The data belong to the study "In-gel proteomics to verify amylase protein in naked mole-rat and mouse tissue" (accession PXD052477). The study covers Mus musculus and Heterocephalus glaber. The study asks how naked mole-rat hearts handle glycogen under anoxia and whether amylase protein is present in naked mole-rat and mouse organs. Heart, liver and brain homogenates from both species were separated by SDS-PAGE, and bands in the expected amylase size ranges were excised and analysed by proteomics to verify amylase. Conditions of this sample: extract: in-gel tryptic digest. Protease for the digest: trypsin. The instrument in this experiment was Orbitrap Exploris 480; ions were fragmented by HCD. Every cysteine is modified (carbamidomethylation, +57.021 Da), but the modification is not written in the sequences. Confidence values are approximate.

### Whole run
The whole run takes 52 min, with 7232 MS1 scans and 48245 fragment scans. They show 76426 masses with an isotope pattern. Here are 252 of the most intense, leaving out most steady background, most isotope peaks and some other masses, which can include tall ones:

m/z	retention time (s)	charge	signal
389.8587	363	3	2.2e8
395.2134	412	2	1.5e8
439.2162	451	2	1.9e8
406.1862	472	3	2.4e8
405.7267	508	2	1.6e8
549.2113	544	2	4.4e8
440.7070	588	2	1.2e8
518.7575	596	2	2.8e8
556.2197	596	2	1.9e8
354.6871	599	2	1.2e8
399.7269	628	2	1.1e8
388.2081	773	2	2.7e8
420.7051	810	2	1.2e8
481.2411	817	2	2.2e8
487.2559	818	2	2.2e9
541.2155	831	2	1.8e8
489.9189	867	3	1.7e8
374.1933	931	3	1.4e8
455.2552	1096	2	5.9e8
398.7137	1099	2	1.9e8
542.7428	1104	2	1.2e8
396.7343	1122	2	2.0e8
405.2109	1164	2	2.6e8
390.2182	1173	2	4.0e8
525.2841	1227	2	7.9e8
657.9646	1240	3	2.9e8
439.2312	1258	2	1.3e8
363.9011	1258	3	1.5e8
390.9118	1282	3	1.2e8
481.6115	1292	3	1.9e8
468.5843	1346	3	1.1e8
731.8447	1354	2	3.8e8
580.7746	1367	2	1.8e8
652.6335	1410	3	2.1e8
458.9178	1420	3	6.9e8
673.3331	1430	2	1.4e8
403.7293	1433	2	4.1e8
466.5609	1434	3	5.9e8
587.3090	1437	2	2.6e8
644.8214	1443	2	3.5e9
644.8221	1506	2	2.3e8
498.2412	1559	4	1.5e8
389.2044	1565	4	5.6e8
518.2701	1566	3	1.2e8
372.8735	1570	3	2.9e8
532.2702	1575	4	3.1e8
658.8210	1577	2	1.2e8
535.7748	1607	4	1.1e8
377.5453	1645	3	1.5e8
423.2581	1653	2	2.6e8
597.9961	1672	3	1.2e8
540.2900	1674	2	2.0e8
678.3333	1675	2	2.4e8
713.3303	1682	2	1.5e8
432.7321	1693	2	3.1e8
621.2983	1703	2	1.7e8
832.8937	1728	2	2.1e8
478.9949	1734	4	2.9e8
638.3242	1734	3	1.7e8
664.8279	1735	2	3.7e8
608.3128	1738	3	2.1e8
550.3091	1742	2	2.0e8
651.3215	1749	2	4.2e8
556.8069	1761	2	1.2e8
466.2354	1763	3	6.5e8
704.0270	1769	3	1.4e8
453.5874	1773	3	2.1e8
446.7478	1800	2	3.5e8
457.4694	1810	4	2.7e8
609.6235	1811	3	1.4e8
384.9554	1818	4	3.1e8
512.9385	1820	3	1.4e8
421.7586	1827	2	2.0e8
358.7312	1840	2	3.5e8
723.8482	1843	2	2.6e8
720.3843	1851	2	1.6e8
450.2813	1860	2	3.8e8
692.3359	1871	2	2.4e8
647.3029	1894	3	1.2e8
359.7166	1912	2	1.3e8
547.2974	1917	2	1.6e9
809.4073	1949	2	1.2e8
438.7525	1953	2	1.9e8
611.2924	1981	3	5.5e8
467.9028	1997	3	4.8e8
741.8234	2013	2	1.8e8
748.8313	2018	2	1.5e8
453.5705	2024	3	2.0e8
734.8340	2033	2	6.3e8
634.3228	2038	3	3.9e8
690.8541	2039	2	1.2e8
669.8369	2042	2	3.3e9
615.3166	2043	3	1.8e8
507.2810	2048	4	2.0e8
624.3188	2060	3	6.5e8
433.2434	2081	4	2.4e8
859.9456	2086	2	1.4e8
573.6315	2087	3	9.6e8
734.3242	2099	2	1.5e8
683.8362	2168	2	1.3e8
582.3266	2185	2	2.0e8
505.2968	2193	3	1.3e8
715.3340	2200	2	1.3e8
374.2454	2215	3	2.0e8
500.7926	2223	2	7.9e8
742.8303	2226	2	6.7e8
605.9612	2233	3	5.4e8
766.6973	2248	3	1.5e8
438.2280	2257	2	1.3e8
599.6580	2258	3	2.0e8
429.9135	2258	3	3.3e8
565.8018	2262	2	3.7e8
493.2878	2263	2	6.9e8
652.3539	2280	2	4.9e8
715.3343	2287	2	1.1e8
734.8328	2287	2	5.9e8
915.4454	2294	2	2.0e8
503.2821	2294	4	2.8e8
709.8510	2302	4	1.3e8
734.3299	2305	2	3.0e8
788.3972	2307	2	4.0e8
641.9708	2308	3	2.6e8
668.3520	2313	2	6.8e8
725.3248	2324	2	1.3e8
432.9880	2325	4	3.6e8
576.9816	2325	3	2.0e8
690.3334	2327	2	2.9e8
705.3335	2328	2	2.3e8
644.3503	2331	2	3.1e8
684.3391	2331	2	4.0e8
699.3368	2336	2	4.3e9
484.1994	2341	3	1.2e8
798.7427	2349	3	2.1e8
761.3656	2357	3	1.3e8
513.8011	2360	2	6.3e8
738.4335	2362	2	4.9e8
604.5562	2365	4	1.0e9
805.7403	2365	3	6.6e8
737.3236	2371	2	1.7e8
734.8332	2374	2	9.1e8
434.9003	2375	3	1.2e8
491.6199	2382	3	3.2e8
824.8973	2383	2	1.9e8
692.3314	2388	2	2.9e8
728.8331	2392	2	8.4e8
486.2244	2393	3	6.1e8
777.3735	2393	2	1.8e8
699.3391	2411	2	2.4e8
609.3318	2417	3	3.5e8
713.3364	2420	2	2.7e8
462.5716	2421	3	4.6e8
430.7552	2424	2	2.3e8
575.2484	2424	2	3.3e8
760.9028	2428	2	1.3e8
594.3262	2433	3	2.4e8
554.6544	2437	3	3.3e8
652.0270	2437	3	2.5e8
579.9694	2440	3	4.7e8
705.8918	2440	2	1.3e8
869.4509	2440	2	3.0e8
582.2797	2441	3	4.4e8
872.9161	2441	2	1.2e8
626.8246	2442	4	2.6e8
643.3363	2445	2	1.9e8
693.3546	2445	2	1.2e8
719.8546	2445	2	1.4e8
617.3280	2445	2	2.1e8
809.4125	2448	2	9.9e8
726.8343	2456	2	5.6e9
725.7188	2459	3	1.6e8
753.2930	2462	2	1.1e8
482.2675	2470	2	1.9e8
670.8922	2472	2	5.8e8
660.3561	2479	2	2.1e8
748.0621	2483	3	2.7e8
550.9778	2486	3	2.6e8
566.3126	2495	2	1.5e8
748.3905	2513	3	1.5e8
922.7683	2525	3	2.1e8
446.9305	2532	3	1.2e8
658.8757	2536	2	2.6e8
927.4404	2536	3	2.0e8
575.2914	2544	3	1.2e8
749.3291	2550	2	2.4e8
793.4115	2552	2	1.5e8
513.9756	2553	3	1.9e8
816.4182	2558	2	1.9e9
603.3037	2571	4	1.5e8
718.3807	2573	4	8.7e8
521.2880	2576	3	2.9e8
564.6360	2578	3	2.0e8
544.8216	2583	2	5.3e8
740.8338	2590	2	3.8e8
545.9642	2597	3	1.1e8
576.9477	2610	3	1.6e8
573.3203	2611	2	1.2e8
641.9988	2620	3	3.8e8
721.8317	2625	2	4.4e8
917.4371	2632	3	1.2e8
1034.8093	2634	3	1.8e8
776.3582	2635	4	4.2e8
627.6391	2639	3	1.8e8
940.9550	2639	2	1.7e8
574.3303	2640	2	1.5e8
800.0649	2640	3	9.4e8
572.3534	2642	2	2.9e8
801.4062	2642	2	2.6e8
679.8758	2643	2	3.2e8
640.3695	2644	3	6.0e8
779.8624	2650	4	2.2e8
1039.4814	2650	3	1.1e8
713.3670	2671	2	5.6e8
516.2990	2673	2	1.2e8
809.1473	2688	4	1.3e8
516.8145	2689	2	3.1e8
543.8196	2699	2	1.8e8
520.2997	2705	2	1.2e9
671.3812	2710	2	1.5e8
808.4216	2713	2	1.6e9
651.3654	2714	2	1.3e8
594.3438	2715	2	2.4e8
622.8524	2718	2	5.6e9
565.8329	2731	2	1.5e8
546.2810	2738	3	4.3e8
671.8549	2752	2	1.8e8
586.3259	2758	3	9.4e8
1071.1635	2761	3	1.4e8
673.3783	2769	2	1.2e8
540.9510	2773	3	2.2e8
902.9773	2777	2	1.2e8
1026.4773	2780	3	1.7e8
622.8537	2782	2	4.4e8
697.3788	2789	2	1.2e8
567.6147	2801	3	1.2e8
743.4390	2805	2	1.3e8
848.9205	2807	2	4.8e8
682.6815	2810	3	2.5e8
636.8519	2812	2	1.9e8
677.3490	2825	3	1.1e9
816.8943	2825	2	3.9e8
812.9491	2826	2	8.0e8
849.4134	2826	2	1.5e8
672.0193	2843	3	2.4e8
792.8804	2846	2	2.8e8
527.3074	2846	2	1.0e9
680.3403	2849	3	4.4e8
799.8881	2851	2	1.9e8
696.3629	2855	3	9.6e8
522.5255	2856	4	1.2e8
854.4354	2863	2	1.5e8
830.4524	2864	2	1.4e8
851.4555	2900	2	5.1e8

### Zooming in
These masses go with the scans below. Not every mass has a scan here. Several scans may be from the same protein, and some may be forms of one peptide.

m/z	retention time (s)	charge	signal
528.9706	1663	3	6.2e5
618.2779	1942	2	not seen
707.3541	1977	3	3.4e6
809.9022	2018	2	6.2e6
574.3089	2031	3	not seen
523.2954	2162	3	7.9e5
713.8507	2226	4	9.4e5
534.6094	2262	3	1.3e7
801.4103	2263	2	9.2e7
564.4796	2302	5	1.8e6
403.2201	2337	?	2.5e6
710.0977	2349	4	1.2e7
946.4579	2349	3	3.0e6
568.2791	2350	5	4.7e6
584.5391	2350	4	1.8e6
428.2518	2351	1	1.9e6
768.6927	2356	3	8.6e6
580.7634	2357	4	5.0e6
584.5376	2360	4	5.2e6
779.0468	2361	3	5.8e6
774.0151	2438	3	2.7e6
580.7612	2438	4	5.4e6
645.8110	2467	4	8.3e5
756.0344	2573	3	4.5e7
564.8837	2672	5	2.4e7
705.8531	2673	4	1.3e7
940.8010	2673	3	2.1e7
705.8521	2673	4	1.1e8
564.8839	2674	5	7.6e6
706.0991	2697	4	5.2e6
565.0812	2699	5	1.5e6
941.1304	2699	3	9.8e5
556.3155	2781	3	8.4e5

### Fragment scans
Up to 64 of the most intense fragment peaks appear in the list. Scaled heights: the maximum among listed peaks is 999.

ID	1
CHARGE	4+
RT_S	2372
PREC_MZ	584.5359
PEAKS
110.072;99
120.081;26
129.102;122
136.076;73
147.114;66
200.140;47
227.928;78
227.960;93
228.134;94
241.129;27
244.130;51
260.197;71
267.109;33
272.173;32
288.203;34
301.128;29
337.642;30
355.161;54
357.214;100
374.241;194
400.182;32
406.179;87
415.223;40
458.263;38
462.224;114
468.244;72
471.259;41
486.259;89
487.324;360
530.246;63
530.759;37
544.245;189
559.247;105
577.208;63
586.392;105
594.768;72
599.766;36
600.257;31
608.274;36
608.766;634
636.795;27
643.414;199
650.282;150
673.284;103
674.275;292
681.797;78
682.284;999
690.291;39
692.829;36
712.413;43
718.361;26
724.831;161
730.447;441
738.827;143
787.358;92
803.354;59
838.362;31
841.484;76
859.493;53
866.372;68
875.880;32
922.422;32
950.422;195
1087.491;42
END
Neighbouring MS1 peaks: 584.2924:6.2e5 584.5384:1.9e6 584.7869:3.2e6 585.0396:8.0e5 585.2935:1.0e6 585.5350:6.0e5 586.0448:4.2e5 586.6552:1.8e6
Possible peptides:
1. TREGN[Deamidated]DLYHEM[Oxidation]IESGVINLK, 95%
Matched peaks: 682.284 is b(11)^2 | 608.766 is b(10)^2 | 730.447 is y(7) | 487.324 is y(4) | 674.275 is b(6) | 643.414 is y(6) | 950.422 is b(8) | 374.241 is y(3) | 544.245 is b(9)^2 | 738.827 is b(12)^2 | 129.102 is y(1)-H2O | 586.392 is y(5) | 559.247 is b(5) | 673.284 is b(11)-H2O^2 | 357.214 is y(3)-NH3 | 110.072 is immonium H | 228.134 is IN internal | 787.358 is b(7) | 406.179 is b(10)^3 | 841.484 is y(8)-H2O | 136.076 is immonium Y | 260.197 is y(2) | 866.372 is b(15)-H2O^2 | 147.114 is y(1) | 577.208 is YHEM[Oxidation] internal | 803.354 is b(13)^2 | 859.493 is y(8) | 244.130 is SGV internal | 200.140 is IN-CO internal | 1087.491 is b(9) | 599.766 is b(10)-H2O^2 | 267.109 is HE internal | 922.422 is a(8) | 600.257 is b(10)-NH3^2 | 337.642 is b(6)^2 | 301.128 is YH internal | 241.129 is b(2)-NH3

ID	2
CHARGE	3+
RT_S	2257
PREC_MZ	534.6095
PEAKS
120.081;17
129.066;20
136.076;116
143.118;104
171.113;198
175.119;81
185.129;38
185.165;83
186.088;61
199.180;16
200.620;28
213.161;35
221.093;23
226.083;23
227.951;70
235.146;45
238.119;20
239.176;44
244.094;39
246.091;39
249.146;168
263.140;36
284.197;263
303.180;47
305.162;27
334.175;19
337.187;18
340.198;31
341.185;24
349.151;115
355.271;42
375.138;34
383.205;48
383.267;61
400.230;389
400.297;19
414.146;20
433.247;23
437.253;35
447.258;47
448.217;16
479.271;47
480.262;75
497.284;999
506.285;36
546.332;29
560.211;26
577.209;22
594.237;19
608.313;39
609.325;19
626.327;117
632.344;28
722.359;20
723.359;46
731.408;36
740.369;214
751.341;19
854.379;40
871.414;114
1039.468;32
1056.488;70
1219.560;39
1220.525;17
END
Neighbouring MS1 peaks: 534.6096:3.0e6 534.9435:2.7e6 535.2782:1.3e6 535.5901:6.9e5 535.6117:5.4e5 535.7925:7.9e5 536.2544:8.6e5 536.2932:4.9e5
Possible peptides:
1. VALVYGQMNEPPGAR, 99%
Matched peaks: 497.284 is y(5) | 400.230 is y(4) | 284.197 is b(3) | 740.369 is y(7) | 171.113 is b(2) | 249.146 is y(5)^2 | 626.327 is y(6) | 136.076 is immonium Y | 349.151 is YGQ internal | 871.414 is y(8) | 143.118 is a(2) | 185.165 is LV-CO internal | 175.119 is y(1) | 480.262 is y(5)-NH3 | 1056.488 is y(10) | 186.088 is GQ internal | 383.267 is b(4) | 383.205 is y(4)-NH3 | 447.258 is ALVY internal | 303.180 is y(3) | 235.146 is VY-CO internal | 355.271 is a(4) | 854.379 is y(8)-NH3 | 1219.560 is y(11) | 244.094 is NE internal | 608.313 is y(6)-H2O | 246.091 is MN internal | 185.129 is AL internal | 263.140 is VY internal | 731.408 is b(7) | 213.161 is LV internal | 1039.468 is y(10)-NH3 | 546.332 is b(5) | 200.620 is y(4)^2 | 433.247 is LVYG internal | 221.093 is YG internal | 226.083 is NE-H2O internal | 722.359 is y(7)-H2O | 129.066 is GA internal | 448.217 is VYGQ internal

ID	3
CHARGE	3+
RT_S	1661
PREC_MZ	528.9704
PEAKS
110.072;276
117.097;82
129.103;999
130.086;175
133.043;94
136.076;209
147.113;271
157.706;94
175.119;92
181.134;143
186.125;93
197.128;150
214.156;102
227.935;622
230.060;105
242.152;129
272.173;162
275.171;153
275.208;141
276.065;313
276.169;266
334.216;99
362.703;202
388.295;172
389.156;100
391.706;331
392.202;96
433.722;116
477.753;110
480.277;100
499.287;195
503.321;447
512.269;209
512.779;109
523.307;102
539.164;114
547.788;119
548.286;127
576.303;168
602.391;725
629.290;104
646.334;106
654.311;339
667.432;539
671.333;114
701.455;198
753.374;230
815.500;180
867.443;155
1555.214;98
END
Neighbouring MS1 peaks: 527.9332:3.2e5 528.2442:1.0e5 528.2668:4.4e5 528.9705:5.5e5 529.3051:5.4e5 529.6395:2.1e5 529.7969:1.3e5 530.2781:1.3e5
Possible peptides:
1. QLEKGDVNVVDLKK, 99%
Matched peaks: 129.103 is y(1)-H2O | 602.391 is y(5) | 503.321 is y(4) | 654.311 is b(6)-NH3 | 147.113 is y(1) | 753.374 is b(7)-NH3 | 701.455 is y(6) | 499.287 is b(4) | 815.500 is y(7) | 130.086 is y(1)-NH3 | 388.295 is y(3) | 275.208 is y(2) | 242.152 is b(2) | 433.722 is b(8)-H2O^2 | 671.333 is b(6) | 214.156 is a(2)

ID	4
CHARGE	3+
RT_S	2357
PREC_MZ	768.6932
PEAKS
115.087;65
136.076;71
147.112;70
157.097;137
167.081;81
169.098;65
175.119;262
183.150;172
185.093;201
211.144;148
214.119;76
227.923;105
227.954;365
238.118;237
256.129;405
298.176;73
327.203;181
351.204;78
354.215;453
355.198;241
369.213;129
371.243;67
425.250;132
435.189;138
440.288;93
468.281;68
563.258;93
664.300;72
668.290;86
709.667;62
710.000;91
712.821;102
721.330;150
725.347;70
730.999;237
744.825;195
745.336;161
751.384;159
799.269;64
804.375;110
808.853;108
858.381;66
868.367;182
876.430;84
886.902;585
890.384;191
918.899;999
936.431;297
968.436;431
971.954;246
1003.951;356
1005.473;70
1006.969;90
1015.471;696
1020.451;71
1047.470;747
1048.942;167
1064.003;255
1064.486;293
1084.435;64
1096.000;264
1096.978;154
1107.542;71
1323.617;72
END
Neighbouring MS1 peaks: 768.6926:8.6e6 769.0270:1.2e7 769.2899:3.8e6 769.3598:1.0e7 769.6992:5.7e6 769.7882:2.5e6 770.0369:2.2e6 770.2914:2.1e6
Possible peptides:
1. IPSAVGYQPTLATDM[Oxidation]GTMQER, carrying a sodium ion in place of a proton (+21.982 Da) at an undetermined site, 90%
Matched peaks: 918.899 is y(16)^2 | 1047.470 is y(19)^2 | 1015.471 is y(19)-CH4SO^2 | 886.902 is y(16)-CH4SO^2 | 968.436 is y(17)^2 | 256.129 is PSA internal | 1003.951 is y(18)^2 | 936.431 is y(17)-CH4SO^2 | 1096.000 is y(20)^2 | 175.119 is y(1) | 971.954 is y(18)-CH4SO^2 | 355.198 is PSAV internal | 238.118 is PSA-H2O internal | 730.999 is y(20)^3 | 744.825 is y(13)^2 | 890.384 is y(15)^2 | 868.367 is y(7) | 183.150 is a(2) | 721.330 is y(6) | 211.144 is b(2) | 369.213 is b(4) | 808.853 is y(14)^2 | 712.821 is y(13)-CH4SO^2 | 440.288 is a(5) | 563.258 is y(4) | 351.204 is b(4)-H2O | 298.176 is b(3) | 136.076 is immonium Y | 468.281 is b(5)

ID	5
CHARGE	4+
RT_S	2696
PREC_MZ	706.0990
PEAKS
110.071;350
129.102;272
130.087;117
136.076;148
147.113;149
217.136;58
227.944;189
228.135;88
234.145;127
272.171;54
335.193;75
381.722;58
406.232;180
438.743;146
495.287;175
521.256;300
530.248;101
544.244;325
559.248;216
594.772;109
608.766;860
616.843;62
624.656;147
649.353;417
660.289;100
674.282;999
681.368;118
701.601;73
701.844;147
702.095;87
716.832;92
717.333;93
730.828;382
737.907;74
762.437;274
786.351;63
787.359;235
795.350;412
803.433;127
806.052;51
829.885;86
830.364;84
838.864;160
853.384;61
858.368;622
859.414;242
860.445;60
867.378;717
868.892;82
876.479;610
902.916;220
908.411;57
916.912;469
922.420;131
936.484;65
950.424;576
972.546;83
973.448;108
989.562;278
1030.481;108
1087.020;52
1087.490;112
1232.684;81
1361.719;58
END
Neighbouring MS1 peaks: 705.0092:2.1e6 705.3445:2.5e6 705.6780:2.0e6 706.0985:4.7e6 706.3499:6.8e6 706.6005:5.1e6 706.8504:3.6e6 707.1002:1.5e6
Compared with scan 1, the neutral mass is about 486.25 Da heavier. Shared peaks include that scan's b(5), b(6), b(7), b(8), b(9), b(9)^2, b(10)^2 and y(1).
Possible peptides:
1. TREGN[Deamidated]DLYHEMIESGVINLKDATSK, 95%
Matched peaks: 674.282 is b(6) | 608.766 is b(10)^2 | 867.378 is b(15)^2 | 858.368 is b(15)-H2O^2 | 876.479 is y(8) | 950.424 is b(8) | 916.912 is b(16)^2 | 649.353 is y(6) | 795.350 is b(13)^2 | 730.828 is b(12)^2 | 110.071 is immonium H | 544.244 is b(9)^2 | 521.256 is y(5) | 989.562 is y(9) | 762.437 is y(7) | 129.102 is y(1)-H2O | 787.359 is b(7) | 559.248 is b(5) | 406.232 is y(4) | 495.287 is y(9)^2 | 838.864 is b(14)^2 | 147.113 is y(1) | 136.076 is immonium Y | 624.656 is y(17)^3 | 701.844 is prec-NH3^4 | 438.743 is y(8)^2 | 234.145 is y(2) | 803.433 is y(15)^2 | 681.368 is y(13)^2 | 130.087 is y(1)-NH3 | 1087.490 is b(9) | 973.448 is b(17)^2 | 1030.481 is b(18)^2 | 228.135 is IN internal | 702.095 is prec-NH3^4+i | 972.546 is y(9)-NH3 | 1232.684 is y(12) | 335.193 is y(3) | 737.907 is y(14)^2 | 701.601 is prec-H2O^4 | 936.484 is y(17)^2 | 786.351 is b(13)-H2O^2 | 616.843 is y(12)^2 | 1361.719 is y(13) | 381.722 is y(7)^2 | 1087.020 is b(19)^2 | 806.052 is b(21)^3

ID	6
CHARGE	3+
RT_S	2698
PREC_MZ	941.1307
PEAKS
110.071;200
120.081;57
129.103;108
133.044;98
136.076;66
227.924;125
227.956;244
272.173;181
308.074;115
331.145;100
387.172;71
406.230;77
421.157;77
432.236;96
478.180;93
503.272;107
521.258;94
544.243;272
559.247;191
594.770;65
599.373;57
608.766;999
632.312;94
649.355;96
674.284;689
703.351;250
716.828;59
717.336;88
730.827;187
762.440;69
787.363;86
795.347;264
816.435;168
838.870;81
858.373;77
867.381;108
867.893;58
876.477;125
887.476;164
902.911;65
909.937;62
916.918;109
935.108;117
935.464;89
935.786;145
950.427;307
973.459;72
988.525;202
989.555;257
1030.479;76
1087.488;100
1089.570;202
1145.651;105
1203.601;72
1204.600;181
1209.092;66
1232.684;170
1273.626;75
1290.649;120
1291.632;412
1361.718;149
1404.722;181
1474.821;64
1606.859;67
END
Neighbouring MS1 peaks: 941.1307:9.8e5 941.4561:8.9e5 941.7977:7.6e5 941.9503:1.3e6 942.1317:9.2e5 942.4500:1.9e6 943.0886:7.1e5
The same neutral mass as scan 5, in a different charge state and at about the same time. The peaks in common include scan 5's y(4), y(5), y(6), y(7), y(8), y(9), y(12) and y(13).
Possible peptides:
1. TREGN[Deamidated]DLYHEMIESGVINLKDATSK, 95%
Matched peaks: 608.766 is b(10)^2 | 674.284 is b(6) | 950.427 is b(8) | 544.243 is b(9)^2 | 795.347 is b(13)^2 | 989.555 is y(9) | 110.071 is immonium H | 559.247 is b(5) | 730.827 is b(12)^2 | 1232.684 is y(12) | 1361.718 is y(13) | 876.477 is y(8) | 935.108 is prec-H2O^3 | 916.918 is b(16)^2 | 867.381 is b(15)^2 | 129.103 is y(1)-H2O | 1145.651 is y(11) | 1087.488 is b(9) | 649.355 is y(6) | 521.258 is y(5) | 935.464 is prec-NH3^3 | 787.363 is b(7) | 838.870 is b(14)^2 | 406.230 is y(4) | 858.373 is b(15)-H2O^2 | 1030.479 is b(18)^2 | 1273.626 is y(23)-H2O^2 | 973.459 is b(17)^2 | 762.440 is y(7) | 136.076 is immonium Y | 1209.092 is y(22)-H2O^2 | 1474.821 is y(14)

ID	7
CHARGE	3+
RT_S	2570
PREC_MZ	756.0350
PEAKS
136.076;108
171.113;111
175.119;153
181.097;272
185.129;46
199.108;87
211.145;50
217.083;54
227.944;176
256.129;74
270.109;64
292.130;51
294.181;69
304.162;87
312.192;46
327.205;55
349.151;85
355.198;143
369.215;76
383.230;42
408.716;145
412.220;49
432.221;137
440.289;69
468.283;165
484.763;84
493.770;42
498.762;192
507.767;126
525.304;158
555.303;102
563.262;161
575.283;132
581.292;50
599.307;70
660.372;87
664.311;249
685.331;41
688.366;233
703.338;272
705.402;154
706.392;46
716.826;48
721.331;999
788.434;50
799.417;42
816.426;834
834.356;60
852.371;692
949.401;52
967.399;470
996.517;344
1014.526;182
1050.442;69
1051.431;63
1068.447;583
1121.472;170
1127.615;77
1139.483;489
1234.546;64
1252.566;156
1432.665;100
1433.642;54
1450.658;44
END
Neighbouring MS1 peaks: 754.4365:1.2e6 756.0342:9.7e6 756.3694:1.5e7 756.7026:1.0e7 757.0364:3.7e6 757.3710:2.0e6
Against scan 4, this peptide measures about 37.97 Da lighter. Recurring here: scan 4's b(2), b(4), b(5), y(1), y(4) and y(6).
Possible peptides:
1. IPSAVGYQPTLATDMGTMQER, 98%
Matched peaks: 721.331 is y(6) | 816.426 is b(8) | 852.371 is y(7) | 1068.447 is y(9) | 1139.483 is y(10) | 967.399 is y(8) | 996.517 is b(10)-H2O | 181.097 is PT-H2O internal | 664.311 is y(5) | 688.366 is b(7) | 1014.526 is b(10) | 1121.472 is y(10)-H2O | 468.283 is b(5) | 563.262 is y(4) | 525.304 is b(6) | 1252.566 is y(11) | 175.119 is y(1) | 355.198 is PSAV internal | 432.221 is y(3) | 575.283 is PSAVGY internal | 171.113 is AV internal | 136.076 is immonium Y | 1432.665 is y(13)-H2O | 199.108 is PT internal | 304.162 is y(2) | 660.372 is a(7) | 349.151 is GYQ internal | 1127.615 is b(11) | 369.215 is b(4) | 256.129 is PSA internal | 599.307 is PTLATD internal | 294.181 is PTL-H2O internal | 1050.442 is y(9)-H2O | 440.289 is a(5) | 834.356 is y(7)-H2O | 217.083 is TD internal | 1433.642 is y(13)-NH3 | 292.130 is YQ internal | 788.434 is a(8) | 211.145 is b(2) | 412.220 is PSAVG internal | 716.826 is y(13)-H2O^2 | 312.192 is PTL internal | 185.129 is LA internal | 1450.658 is y(13) | 383.230 is PTLA internal

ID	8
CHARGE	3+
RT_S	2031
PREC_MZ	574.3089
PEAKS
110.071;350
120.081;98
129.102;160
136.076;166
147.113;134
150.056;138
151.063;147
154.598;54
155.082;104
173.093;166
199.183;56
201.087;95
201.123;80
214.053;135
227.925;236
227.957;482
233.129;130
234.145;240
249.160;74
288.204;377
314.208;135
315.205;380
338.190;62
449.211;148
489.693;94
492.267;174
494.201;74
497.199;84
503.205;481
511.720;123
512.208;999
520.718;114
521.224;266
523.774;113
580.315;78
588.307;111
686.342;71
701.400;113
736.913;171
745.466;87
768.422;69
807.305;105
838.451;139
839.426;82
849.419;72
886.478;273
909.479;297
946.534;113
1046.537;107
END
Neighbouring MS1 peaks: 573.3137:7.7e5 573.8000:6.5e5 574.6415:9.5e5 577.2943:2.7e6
Possible peptides:
1. TM[Oxidation]SLILHAADISHPAK, 99%
Matched peaks: 315.205 is y(3) | 110.071 is immonium H | 909.479 is y(9) | 736.913 is y(14)^2 | 129.102 is y(1)-H2O | 449.211 is b(4) | 838.451 is y(8) | 314.208 is SLI internal | 147.113 is y(1) | 523.774 is y(10)^2 | 1046.537 is y(10) | 201.123 is y(2)-NH3 | 580.315 is y(11)^2

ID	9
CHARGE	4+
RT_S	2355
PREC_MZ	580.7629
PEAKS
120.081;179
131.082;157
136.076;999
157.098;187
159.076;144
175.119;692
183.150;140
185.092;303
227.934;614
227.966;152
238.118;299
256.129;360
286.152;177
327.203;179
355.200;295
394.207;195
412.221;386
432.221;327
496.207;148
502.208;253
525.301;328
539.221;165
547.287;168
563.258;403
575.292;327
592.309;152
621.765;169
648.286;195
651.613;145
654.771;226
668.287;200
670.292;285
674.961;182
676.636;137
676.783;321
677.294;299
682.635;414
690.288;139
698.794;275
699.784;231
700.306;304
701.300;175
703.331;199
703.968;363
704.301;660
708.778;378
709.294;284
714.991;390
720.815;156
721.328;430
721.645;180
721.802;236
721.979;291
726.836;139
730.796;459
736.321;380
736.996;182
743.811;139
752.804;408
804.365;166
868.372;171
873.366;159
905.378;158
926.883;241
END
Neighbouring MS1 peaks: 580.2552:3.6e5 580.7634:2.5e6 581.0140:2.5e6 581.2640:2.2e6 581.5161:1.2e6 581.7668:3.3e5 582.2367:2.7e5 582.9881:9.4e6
Possible peptides:
1. IPSAVGYQPTLATDM[Oxidation]GTMQER with a calcium ion in place of two protons (+37.947 Da) (unlocalised), 40%
Matched peaks: 136.076 is immonium Y | 175.119 is y(1) | 704.301 is y(6)-NH3 | 721.328 is y(6) | 752.804 is y(13)^2 | 563.258 is y(4) | 412.221 is PSAVG internal | 256.129 is PSA internal | 525.301 is b(6) | 432.221 is y(3) | 238.118 is PSA-H2O internal | 355.200 is PSAV internal | 926.883 is y(16)^2 | 703.331 is y(6)-H2O | 286.152 is y(2)-H2O | 868.372 is y(7) | 804.365 is y(7)-CH4SO | 183.150 is a(2) | 743.811 is y(13)-H2O^2

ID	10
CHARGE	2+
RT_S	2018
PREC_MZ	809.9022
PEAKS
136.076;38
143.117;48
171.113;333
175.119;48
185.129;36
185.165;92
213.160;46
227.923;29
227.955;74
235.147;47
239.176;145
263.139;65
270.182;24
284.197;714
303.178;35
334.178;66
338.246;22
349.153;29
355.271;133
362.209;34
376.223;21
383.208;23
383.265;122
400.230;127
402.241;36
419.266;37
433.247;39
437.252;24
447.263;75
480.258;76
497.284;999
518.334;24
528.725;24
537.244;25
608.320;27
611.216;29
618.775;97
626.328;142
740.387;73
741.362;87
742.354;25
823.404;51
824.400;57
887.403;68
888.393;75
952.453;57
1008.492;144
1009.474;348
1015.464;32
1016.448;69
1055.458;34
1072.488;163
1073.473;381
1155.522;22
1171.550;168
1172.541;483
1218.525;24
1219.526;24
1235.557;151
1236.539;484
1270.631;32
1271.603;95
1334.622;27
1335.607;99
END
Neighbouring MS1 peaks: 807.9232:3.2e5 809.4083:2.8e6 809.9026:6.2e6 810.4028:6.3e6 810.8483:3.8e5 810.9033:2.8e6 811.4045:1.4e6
Relative to scan 2, this peptide measures about 16.98 Da heavier. The peaks in common include scan 2's b(2), b(3), b(4), y(1), y(3), y(4), y(5) and y(6). Moved by the same mass: that scan's y(8) to 888.393, y(10) to 1073.473, y(11) to 1236.539.
Possible peptides:
1. VALVYGQM[Oxidation]N[Deamidated]EPPGAR, 95%
Matched peaks: 497.284 is y(5) | 284.197 is b(3) | 1236.539 is y(11) | 1172.541 is y(11)-CH4SO | 1073.473 is y(10) | 1009.474 is y(10)-CH4SO | 171.113 is b(2) | 626.328 is y(6) | 355.271 is a(4) | 400.230 is y(4) | 383.265 is b(4) | 1335.607 is y(12) | 618.775 is y(11)^2 | 1271.603 is y(12)-CH4SO | 185.165 is LV-CO internal | 741.362 is y(7) | 480.258 is y(5)-NH3 | 888.393 is y(8) | 447.263 is ALVY internal | 1016.448 is y(9) | 263.139 is VY internal | 952.453 is y(9)-CH4SO | 175.119 is y(1) | 143.117 is a(2) | 235.147 is VY-CO internal | 213.160 is LV internal | 433.247 is LVYG internal | 136.076 is immonium Y | 185.129 is AL internal | 303.178 is y(3) | 1055.458 is y(10)-H2O | 349.153 is YGQ internal | 608.320 is y(6)-H2O | 537.244 is y(10)^2 | 528.725 is y(10)-NH3^2 | 1219.526 is y(11)-NH3 | 1218.525 is y(11)-H2O | 383.208 is y(4)-NH3 | 376.223 is LVY internal

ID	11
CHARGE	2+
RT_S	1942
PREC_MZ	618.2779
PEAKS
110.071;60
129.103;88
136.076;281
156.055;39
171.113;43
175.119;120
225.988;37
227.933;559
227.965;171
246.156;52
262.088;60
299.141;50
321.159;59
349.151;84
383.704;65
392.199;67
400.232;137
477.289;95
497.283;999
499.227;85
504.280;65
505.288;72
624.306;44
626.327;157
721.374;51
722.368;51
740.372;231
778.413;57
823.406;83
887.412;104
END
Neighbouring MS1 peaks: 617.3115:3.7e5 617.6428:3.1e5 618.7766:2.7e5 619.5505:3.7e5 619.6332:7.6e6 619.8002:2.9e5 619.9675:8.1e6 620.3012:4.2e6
Against scan 2, this peptide measures about 366.27 Da lighter. The peaks in common include that scan's y(1), y(4), y(5), y(6) and y(7).
Possible peptides:
1. YGQM[Oxidation]NEPPGAR, 99%
Matched peaks: 497.283 is y(5) | 136.076 is immonium Y | 740.372 is y(7) | 626.327 is y(6) | 400.232 is y(4) | 175.119 is y(1) | 887.412 is y(8) | 499.227 is y(9)-H2O^2 | 349.151 is b(3) | 823.406 is y(8)-CH4SO | 262.088 is M[Oxidation]N internal | 321.159 is a(3) | 246.156 is y(2) | 722.368 is y(7)-H2O

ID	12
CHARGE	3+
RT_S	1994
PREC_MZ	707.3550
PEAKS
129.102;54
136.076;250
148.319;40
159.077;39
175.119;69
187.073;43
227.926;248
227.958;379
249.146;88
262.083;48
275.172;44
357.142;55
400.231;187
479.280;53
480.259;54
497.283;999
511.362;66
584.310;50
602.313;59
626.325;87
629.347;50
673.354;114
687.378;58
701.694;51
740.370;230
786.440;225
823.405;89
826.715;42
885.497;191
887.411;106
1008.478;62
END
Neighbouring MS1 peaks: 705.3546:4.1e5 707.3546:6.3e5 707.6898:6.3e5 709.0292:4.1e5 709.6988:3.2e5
Against scan 11, the neutral mass is about 884.50 Da heavier. The peaks in common include that scan's y(1), y(4), y(5), y(6), y(7) and y(8).
Possible peptides:
1. DATSKVALVYGQM[Oxidation]NEPPGAR, 99%
Matched peaks: 497.283 is y(5) | 136.076 is immonium Y | 740.370 is y(7) | 786.440 is b(8) | 885.497 is b(9) | 400.231 is y(4) | 673.354 is b(7) | 887.411 is y(8) | 823.405 is y(8)-CH4SO | 249.146 is y(5)^2 | 626.325 is y(6) | 175.119 is y(1) | 602.313 is b(6) | 357.142 is b(4)-H2O | 480.259 is y(5)-NH3 | 584.310 is b(6)-H2O | 187.073 is b(2) | 159.077 is a(2)

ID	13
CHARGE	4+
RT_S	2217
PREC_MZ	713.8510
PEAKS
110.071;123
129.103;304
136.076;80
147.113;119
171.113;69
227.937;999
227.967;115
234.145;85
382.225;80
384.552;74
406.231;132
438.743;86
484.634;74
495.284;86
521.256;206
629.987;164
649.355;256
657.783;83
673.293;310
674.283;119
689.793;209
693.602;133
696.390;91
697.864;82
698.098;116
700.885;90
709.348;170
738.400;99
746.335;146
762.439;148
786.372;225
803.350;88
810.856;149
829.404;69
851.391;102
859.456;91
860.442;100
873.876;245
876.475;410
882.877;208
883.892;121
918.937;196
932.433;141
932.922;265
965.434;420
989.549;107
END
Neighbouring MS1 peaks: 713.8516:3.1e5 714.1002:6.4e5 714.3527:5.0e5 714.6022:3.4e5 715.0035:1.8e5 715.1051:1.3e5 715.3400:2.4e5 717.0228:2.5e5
Possible peptides: no reliable match

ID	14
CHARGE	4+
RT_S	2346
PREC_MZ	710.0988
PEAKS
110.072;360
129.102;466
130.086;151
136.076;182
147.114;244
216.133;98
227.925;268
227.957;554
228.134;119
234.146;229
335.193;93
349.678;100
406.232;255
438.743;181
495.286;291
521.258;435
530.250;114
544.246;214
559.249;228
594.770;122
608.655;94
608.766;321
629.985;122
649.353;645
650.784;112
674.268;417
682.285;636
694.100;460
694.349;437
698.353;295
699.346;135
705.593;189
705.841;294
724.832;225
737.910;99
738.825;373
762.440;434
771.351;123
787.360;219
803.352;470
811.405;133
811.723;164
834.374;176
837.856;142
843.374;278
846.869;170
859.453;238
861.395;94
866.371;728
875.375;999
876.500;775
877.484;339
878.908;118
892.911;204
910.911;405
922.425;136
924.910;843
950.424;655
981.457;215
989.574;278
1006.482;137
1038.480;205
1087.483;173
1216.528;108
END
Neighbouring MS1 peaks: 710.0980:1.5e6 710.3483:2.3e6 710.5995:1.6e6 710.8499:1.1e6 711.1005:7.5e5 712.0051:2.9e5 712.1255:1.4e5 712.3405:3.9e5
Compared with scan 6, the neutral mass is about 16.00 Da heavier. Shared peaks include scan 6's b(9), b(9)^2, b(10)^2, y(4), y(5), y(6), y(7) and y(9). Moved by the same mass, divided by the ion's charge: that scan's b(12)^2 to 738.825, b(13)^2 to 803.352, b(14)^2 to 846.869, b(15)^2 to 875.375, b(16)^2 to 924.910.
Possible peptides:
1. TREGN[Deamidated]DLYHEM[Oxidation]IESGVINLKDATSK, 95%
Matched peaks: 875.375 is b(15)^2 | 924.910 is b(16)^2 | 866.371 is b(15)-H2O^2 | 950.424 is b(8) | 649.353 is y(6) | 682.285 is b(11)^2 | 803.352 is b(13)^2 | 129.102 is y(1)-H2O | 694.100 is prec-CH4SO^4 | 694.349 is prec-CH4SO^4+i | 521.258 is y(5) | 762.440 is y(7) | 674.268 is b(6) | 738.825 is b(12)^2 | 110.072 is immonium H | 608.766 is b(10)^2 | 705.841 is prec-NH3^4 | 495.286 is y(9)^2 | 989.574 is y(9) | 406.232 is y(4) | 147.114 is y(1) | 859.453 is y(8)-NH3 | 234.146 is y(2) | 559.249 is b(5) | 787.360 is b(7) | 981.457 is b(17)^2 | 544.246 is b(9)^2 | 1038.480 is b(18)^2 | 705.593 is prec-H2O^4 | 136.076 is immonium Y | 438.743 is y(8)^2 | 1087.483 is b(9) | 846.869 is b(14)^2 | 130.086 is y(1)-NH3 | 837.856 is b(14)-H2O^2 | 922.425 is a(8) | 629.985 is y(17)^3 | 228.134 is IN internal | 1216.528 is b(10) | 737.910 is y(14)^2 | 216.133 is y(2)-H2O | 335.193 is y(3)

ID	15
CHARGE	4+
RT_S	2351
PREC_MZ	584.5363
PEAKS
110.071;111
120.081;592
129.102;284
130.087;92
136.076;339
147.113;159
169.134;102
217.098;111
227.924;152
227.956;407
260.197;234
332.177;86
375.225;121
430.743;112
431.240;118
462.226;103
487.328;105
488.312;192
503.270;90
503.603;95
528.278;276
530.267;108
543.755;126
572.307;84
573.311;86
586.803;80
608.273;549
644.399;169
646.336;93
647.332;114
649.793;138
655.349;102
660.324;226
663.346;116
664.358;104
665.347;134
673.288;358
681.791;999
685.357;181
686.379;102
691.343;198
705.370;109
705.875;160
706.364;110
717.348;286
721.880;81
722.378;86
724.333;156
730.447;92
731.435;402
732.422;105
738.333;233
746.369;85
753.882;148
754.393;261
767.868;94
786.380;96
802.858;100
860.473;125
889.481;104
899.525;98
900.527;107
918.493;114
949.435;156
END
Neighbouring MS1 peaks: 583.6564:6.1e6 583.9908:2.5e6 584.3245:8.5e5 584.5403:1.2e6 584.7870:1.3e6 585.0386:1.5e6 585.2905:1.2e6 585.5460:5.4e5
Possible peptides:
1. TREGNDLYHEM[Oxidation]IESGVIN[Deamidated]LK, 99%
Matched peaks: 681.791 is b(11)^2 | 608.273 is b(10)^2 | 731.435 is y(7) | 673.288 is b(6) | 136.076 is immonium Y | 129.102 is y(1)-H2O | 260.197 is y(2) | 738.333 is b(12)^2 | 488.312 is y(4) | 644.399 is y(6) | 147.113 is y(1) | 949.435 is b(8) | 543.755 is b(9)^2 | 860.473 is y(8) | 375.225 is y(3) | 430.743 is y(8)^2 | 110.071 is immonium H | 802.858 is b(13)^2 | 786.380 is b(7) | 130.087 is y(1)-NH3

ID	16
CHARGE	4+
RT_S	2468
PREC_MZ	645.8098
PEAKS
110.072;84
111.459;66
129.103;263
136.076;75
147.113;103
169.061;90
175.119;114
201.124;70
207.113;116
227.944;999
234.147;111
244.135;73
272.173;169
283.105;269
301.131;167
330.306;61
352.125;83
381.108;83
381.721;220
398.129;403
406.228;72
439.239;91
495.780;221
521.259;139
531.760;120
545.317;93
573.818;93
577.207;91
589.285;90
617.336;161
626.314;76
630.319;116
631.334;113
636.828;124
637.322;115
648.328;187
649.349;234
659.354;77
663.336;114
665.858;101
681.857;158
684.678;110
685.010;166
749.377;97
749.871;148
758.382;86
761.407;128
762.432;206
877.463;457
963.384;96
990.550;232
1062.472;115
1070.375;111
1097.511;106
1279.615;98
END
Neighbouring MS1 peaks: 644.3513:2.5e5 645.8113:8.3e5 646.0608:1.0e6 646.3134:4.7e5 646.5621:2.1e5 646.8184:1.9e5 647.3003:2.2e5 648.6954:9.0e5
Compared with scan 14, this peptide measures about 257.16 Da lighter. The peaks in common include scan 14's y(1), y(2), y(4), y(5), y(6) and y(7).
Possible peptides:
1. EGNDLYHEM[Oxidation]IESGVIN[Deamidated]LKDATSK, 95%
Matched peaks: 877.463 is y(8) | 398.129 is b(4)-H2O | 283.105 is b(3)-H2O | 129.103 is y(1)-H2O | 649.349 is y(6) | 990.550 is y(9) | 495.780 is y(9)^2 | 381.721 is y(7)^2 | 762.432 is y(7) | 301.131 is YH internal | 685.010 is y(18)^3+i | 617.336 is y(12)^2 | 681.857 is y(13)^2 | 521.259 is y(5) | 630.319 is y(17)^3 | 631.334 is y(6)-H2O | 234.147 is y(2) | 684.678 is y(18)^3 | 147.113 is y(1) | 545.317 is y(10)^2 | 573.818 is y(11)^2 | 439.239 is y(8)^2 | 577.207 is YHEM[Oxidation] internal | 169.061 is b(2)-H2O | 110.072 is immonium H | 136.076 is immonium Y | 406.228 is y(4)

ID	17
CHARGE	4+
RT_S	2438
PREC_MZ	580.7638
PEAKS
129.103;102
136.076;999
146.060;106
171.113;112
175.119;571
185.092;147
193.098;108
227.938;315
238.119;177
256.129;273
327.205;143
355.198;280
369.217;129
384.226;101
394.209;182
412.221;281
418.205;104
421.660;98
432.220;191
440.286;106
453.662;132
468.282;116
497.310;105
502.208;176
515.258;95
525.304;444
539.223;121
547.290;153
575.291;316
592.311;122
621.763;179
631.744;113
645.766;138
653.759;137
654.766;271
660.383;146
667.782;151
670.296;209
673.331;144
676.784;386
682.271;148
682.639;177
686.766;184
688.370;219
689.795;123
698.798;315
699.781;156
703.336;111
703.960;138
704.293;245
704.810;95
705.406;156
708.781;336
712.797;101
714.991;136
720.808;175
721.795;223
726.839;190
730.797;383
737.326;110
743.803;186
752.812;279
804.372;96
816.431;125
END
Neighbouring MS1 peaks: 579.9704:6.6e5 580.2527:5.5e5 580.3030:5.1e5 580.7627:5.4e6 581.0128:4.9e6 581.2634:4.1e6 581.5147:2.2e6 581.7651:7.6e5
Against scan 4, this peptide measures about 15.97 Da heavier. Shared peaks include that scan's b(4), b(5) and y(1). Moved by the same mass, divided by the ion's charge: scan 4's y(13)^2 to 752.812.
Possible peptides:
1. IPSAVGYQPTLATDMGTM[Oxidation]QER plus a calcium ion in place of two protons (+37.947 Da), site not determined, 85%
Matched peaks: 136.076 is immonium Y | 175.119 is y(1) | 525.304 is b(6) | 412.221 is PSAVG internal | 355.198 is PSAV internal | 752.812 is y(13)^2 | 256.129 is PSA internal | 704.293 is y(12)^2 | 688.370 is b(7) | 432.220 is y(3) | 743.803 is y(13)-H2O^2 | 621.763 is y(11)-CH4SO^2 | 238.119 is PSA-H2O internal | 720.808 is y(13)-CH4SO^2 | 673.331 is y(6)-CH4SO | 653.759 is y(11)^2 | 369.217 is b(4) | 816.431 is b(8) | 468.282 is b(5) | 737.326 is y(6) | 440.286 is a(5) | 497.310 is a(6) | 804.372 is y(7)-CH4SO | 515.258 is y(4)-CH4SO

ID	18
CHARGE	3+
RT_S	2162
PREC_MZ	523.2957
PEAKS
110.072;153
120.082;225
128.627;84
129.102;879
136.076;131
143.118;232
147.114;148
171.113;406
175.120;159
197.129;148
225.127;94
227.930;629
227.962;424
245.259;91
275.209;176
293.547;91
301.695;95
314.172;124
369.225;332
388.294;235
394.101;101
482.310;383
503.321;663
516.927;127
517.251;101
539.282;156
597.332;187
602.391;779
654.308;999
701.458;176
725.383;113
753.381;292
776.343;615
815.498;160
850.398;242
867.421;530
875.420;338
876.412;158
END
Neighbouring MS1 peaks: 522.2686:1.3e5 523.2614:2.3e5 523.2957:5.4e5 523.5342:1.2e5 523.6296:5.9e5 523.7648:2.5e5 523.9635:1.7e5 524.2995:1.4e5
Against scan 3, this peptide measures about 17.02 Da lighter. Recurring here: scan 3's y(1), y(2), y(3), y(4), y(5), y(6) and y(7). Moved by the same mass: scan 3's b(2) to 225.127, b(6) to 654.308.
Possible peptides:
1. [Gln->pyro-Glu]-QLEKGDVNVVDLKK, 99%
Matched peaks: 654.308 is b(6) | 129.102 is y(1)-H2O | 602.391 is y(5) | 503.321 is y(4) | 867.421 is b(8) | 753.381 is b(7) | 850.398 is b(8)-NH3 | 388.294 is y(3) | 275.209 is y(2) | 701.458 is y(6) | 815.498 is y(7) | 539.282 is b(5) | 147.114 is y(1) | 197.129 is a(2) | 314.172 is VVD internal | 725.383 is a(7) | 301.695 is y(5)^2 | 225.127 is b(2)

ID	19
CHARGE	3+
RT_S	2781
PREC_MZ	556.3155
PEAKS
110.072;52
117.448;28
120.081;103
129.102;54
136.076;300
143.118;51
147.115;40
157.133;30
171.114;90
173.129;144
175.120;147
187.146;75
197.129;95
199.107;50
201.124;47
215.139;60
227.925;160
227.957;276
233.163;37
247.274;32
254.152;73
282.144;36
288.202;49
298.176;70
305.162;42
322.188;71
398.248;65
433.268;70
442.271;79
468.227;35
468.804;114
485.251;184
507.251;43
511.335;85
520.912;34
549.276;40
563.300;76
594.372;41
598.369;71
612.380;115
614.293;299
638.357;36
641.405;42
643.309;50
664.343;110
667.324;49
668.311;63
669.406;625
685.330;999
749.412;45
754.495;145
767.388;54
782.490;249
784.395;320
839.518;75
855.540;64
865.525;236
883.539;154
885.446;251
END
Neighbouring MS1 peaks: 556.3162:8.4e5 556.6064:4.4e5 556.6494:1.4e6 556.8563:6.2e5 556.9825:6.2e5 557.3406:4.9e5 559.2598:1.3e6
Possible peptides:
1. ARVALTGLTVAEYFR, 99%
Matched peaks: 685.330 is y(5) | 669.406 is b(7) | 784.395 is y(6) | 136.076 is immonium Y | 614.293 is y(4) | 885.446 is y(7) | 782.490 is b(8) | 865.525 is b(9)-H2O | 485.251 is y(3) | 883.539 is b(9) | 175.120 is y(1) | 754.495 is a(8) | 173.129 is TV-CO internal | 612.380 is b(6) | 120.081 is immonium F | 197.129 is LT-H2O internal | 171.114 is VA internal | 511.335 is b(5) | 442.271 is b(9)^2 | 187.146 is LT-CO internal | 322.188 is y(2) | 298.176 is b(6)-NH3^2 | 433.268 is b(9)-H2O^2 | 398.248 is b(4) | 855.540 is a(9) | 668.311 is y(5)-NH3 | 215.139 is LT internal | 143.118 is VA-CO internal | 667.324 is y(5)-H2O | 201.124 is TV internal | 305.162 is y(2)-NH3 | 641.405 is a(7) | 594.372 is b(6)-H2O | 468.227 is y(3)-NH3

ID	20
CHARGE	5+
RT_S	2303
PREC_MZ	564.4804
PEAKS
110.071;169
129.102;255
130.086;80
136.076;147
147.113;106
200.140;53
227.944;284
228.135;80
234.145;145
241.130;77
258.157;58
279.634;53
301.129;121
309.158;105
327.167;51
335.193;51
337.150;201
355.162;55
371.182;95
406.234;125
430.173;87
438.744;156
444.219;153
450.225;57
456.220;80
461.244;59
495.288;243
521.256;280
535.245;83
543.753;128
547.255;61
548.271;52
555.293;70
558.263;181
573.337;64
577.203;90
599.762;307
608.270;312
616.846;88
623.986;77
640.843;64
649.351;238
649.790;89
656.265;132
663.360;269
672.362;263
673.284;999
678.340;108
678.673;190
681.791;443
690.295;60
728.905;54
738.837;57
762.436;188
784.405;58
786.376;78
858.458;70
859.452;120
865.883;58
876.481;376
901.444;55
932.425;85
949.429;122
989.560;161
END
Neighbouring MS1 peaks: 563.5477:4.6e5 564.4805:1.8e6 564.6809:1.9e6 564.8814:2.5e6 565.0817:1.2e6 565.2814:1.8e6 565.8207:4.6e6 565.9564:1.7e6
Relative to scan 14, the neutral mass is about 19.00 Da lighter. The peaks in common include that scan's y(3), y(4), y(5), y(6), y(7), y(8)^2, y(9) and y(9)^2. Moved by the same mass, divided by the ion's charge: that scan's b(15)^2 to 865.883.
Possible peptides:
1. TREGNDLYHEM[Oxidation]IE[Dehydrated]SGVINLKDATSK, 80%
2. TREGNDLYHEM[Oxidation]IES[Dehydrated]GVINLKDATSK, 10%
Matched peaks (best match): 673.284 is b(6) | 681.791 is b(11)^2 | 876.481 is y(8) | 608.270 is b(10)^2 | 599.762 is b(10)-NH3^2 | 521.256 is y(5) | 663.360 is y(13)-H2O^2 | 672.362 is y(13)^2 | 129.102 is y(1)-H2O | 495.288 is y(9)^2 | 649.351 is y(6) | 337.150 is b(6)^2 | 678.673 is y(18)^3+i | 762.436 is y(7) | 558.263 is b(5) | 110.071 is immonium H | 989.560 is y(9) | 438.744 is y(8)^2 | 444.219 is b(4) | 136.076 is immonium Y | 234.145 is y(2) | 656.265 is b(6)-NH3 | 543.753 is b(9)^2 | 406.234 is y(4) | 949.429 is b(8) | 301.129 is YH internal | 859.452 is y(8)-NH3 | 678.340 is y(18)^3 | 147.113 is y(1) | 616.846 is y(12)^2 | 430.173 is YHE internal | 535.245 is b(9)-NH3^2 | 228.135 is IN internal | 130.086 is y(1)-NH3 | 786.376 is b(7) | 241.130 is b(2)-NH3 | 623.986 is y(17)^3 | 573.337 is y(11)^2 | 865.883 is b(15)^2 | 258.157 is b(2) | 355.162 is E[Dehydrated]SGV internal | 728.905 is y(14)^2 | 279.634 is b(5)^2 | 200.140 is IN-CO internal | 335.193 is y(3)

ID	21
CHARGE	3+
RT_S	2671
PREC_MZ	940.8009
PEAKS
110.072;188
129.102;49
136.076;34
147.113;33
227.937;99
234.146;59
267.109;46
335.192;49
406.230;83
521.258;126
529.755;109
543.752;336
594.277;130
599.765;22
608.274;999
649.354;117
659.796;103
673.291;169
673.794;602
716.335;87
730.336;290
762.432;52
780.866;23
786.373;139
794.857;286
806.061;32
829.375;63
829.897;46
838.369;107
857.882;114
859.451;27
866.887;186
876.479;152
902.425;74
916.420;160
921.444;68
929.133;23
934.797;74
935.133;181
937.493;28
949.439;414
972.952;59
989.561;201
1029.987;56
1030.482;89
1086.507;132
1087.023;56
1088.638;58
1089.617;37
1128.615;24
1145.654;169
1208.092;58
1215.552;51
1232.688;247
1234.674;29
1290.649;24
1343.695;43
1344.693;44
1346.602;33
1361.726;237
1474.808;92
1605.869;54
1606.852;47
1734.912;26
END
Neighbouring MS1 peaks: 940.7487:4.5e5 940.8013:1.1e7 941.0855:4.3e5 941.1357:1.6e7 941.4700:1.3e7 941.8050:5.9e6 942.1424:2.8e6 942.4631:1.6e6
Against scan 5, this peptide measures about 0.99 Da lighter. The peaks in common include that scan's y(4), y(5), y(6), y(7), y(8), y(9), y(12) and y(13). Shifted by that mass, divided by the ion's charge: that scan's b(6) to 673.291, b(7) to 786.373, b(8) to 949.439, b(9) to 1086.507, b(9)^2 to 543.752.
Possible peptides:
1. TREGNDLYHEMIESGVINLKDATSK, 99%
Matched peaks: 608.274 is b(10)^2 | 673.794 is b(11)^2 | 949.439 is b(8) | 543.752 is b(9)^2 | 730.336 is b(12)^2 | 794.857 is b(13)^2 | 1232.688 is y(12) | 1361.726 is y(13) | 989.561 is y(9) | 110.072 is immonium H | 866.887 is b(15)^2 | 935.133 is prec-NH3^3 | 1145.654 is y(11) | 673.291 is b(6) | 916.420 is b(16)^2 | 876.479 is y(8) | 786.373 is b(7) | 1086.507 is b(9) | 521.258 is y(5) | 649.354 is y(6) | 857.882 is b(15)-H2O^2 | 838.369 is b(14)^2 | 1474.808 is y(14) | 1030.482 is b(18)^2+i | 406.230 is y(4) | 934.797 is prec-H2O^3 | 921.444 is a(8) | 829.375 is b(14)-H2O^2 | 234.146 is y(2) | 972.952 is b(17)^2 | 1088.638 is y(10) | 1208.092 is b(21)^2 | 1029.987 is b(18)^2 | 1605.869 is y(15) | 762.432 is y(7) | 1215.552 is b(10) | 129.102 is y(1)-H2O | 335.192 is y(3) | 267.109 is HE internal | 1344.693 is y(13)-NH3 | 136.076 is immonium Y | 1346.602 is b(11) | 147.113 is y(1) | 859.451 is y(8)-NH3 | 1734.912 is y(16) | 1128.615 is y(11)-NH3 | 599.765 is b(10)-NH3^2

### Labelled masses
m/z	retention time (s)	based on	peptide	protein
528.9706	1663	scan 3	QLEKGDVNVVDLKK	Pde1a
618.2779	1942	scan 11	YGQM[Oxidation]NEPPGAR	Atp5f1b
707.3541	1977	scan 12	DATSKVALVYGQM[Oxidation]NEPPGAR	Atp5f1b
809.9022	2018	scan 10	VALVYGQM[Oxidation]N[Deamidated]EPPGAR	Atp5f1b
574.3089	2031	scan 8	TM[Oxidation]SLILHAADISHPAK	Pde1a
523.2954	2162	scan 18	[Gln->pyro-Glu]-QLEKGDVNVVDLKK	Pde1a
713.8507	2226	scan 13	not assigned	-
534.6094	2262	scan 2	VALVYGQMNEPPGAR	Atp5f1b
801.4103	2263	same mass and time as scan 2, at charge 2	VALVYGQMNEPPGAR	Atp5f1b
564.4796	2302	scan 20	TREGNDLYHEM[Oxidation]IE[Dehydrated]SGVINLKDATSK (site uncertain)	Atp5f1b
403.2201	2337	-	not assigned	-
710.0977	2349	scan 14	TREGN[Deamidated]DLYHEM[Oxidation]IESGVINLKDATSK	Atp5f1b
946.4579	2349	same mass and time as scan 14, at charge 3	TREGN[Deamidated]DLYHEM[Oxidation]IESGVINLKDATSK	Atp5f1b
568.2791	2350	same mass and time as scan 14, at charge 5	TREGN[Deamidated]DLYHEM[Oxidation]IESGVINLKDATSK	Atp5f1b
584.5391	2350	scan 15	TREGNDLYHEM[Oxidation]IESGVIN[Deamidated]LK	Atp5f1b
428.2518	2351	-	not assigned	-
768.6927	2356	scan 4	IPSAVGYQPTLATDM[Oxidation]GTMQER, carrying a sodium ion in place of a proton (+21.982 Da) at an undetermined site	Atp5f1b
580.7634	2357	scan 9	IPSAVGYQPTLATDM[Oxidation]GTMQER and a calcium ion in place of two protons (+37.947 Da), position not fixed by the fragments (only a guess)	Atp5f1b, if the peptide is right
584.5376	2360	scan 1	TREGN[Deamidated]DLYHEM[Oxidation]IESGVINLK	Atp5f1b
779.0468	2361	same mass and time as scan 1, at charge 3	TREGN[Deamidated]DLYHEM[Oxidation]IESGVINLK	Atp5f1b
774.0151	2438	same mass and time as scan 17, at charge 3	IPSAVGYQPTLATDMGTM[Oxidation]QER + a calcium ion in place of two protons (+37.947 Da) (site open)	Atp5f1b
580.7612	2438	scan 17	IPSAVGYQPTLATDMGTM[Oxidation]QER plus a calcium ion in place of two protons (+37.947 Da), site not determined	Atp5f1b
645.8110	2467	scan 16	EGNDLYHEM[Oxidation]IESGVIN[Deamidated]LKDATSK	Atp5f1b
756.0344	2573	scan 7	IPSAVGYQPTLATDMGTMQER	Atp5f1b
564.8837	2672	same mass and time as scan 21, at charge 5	TREGNDLYHEMIESGVINLKDATSK	Atp5f1b
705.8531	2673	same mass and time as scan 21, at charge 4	TREGNDLYHEMIESGVINLKDATSK	Atp5f1b
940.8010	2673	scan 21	TREGNDLYHEMIESGVINLKDATSK	Atp5f1b
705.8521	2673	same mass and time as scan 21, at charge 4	TREGNDLYHEMIESGVINLKDATSK	Atp5f1b
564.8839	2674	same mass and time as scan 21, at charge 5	TREGNDLYHEMIESGVINLKDATSK	Atp5f1b
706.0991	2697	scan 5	TREGN[Deamidated]DLYHEMIESGVINLKDATSK	Atp5f1b
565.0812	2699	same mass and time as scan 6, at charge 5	TREGN[Deamidated]DLYHEMIESGVINLKDATSK	Atp5f1b
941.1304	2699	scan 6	TREGN[Deamidated]DLYHEMIESGVINLKDATSK	Atp5f1b
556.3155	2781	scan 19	ARVALTGLTVAEYFR	Atp5f1b

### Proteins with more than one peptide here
- Scans 1, 2, 4, 5, 6, 7, 10, 11, 12, 14, 15, 16, 17, 19, 20 and 21: 8 peptides of ATP synthase F(1) complex catalytic subunit beta, mitochondrial (Atp5f1b, P56480, Mus musculus). These scans cover residues 240-294 and 325-345 of its 529 residues. Scan 9 may belong here too.
- Scans 3, 8 and 18: 2 peptides of Dual specificity calcium/calmodulin-dependent 3',5'-cyclic nucleotide phosphodiesterase 1A (Pde1a, Q61481, Mus musculus). These scans cover residues 41-54 and 357-372 of its 545 residues.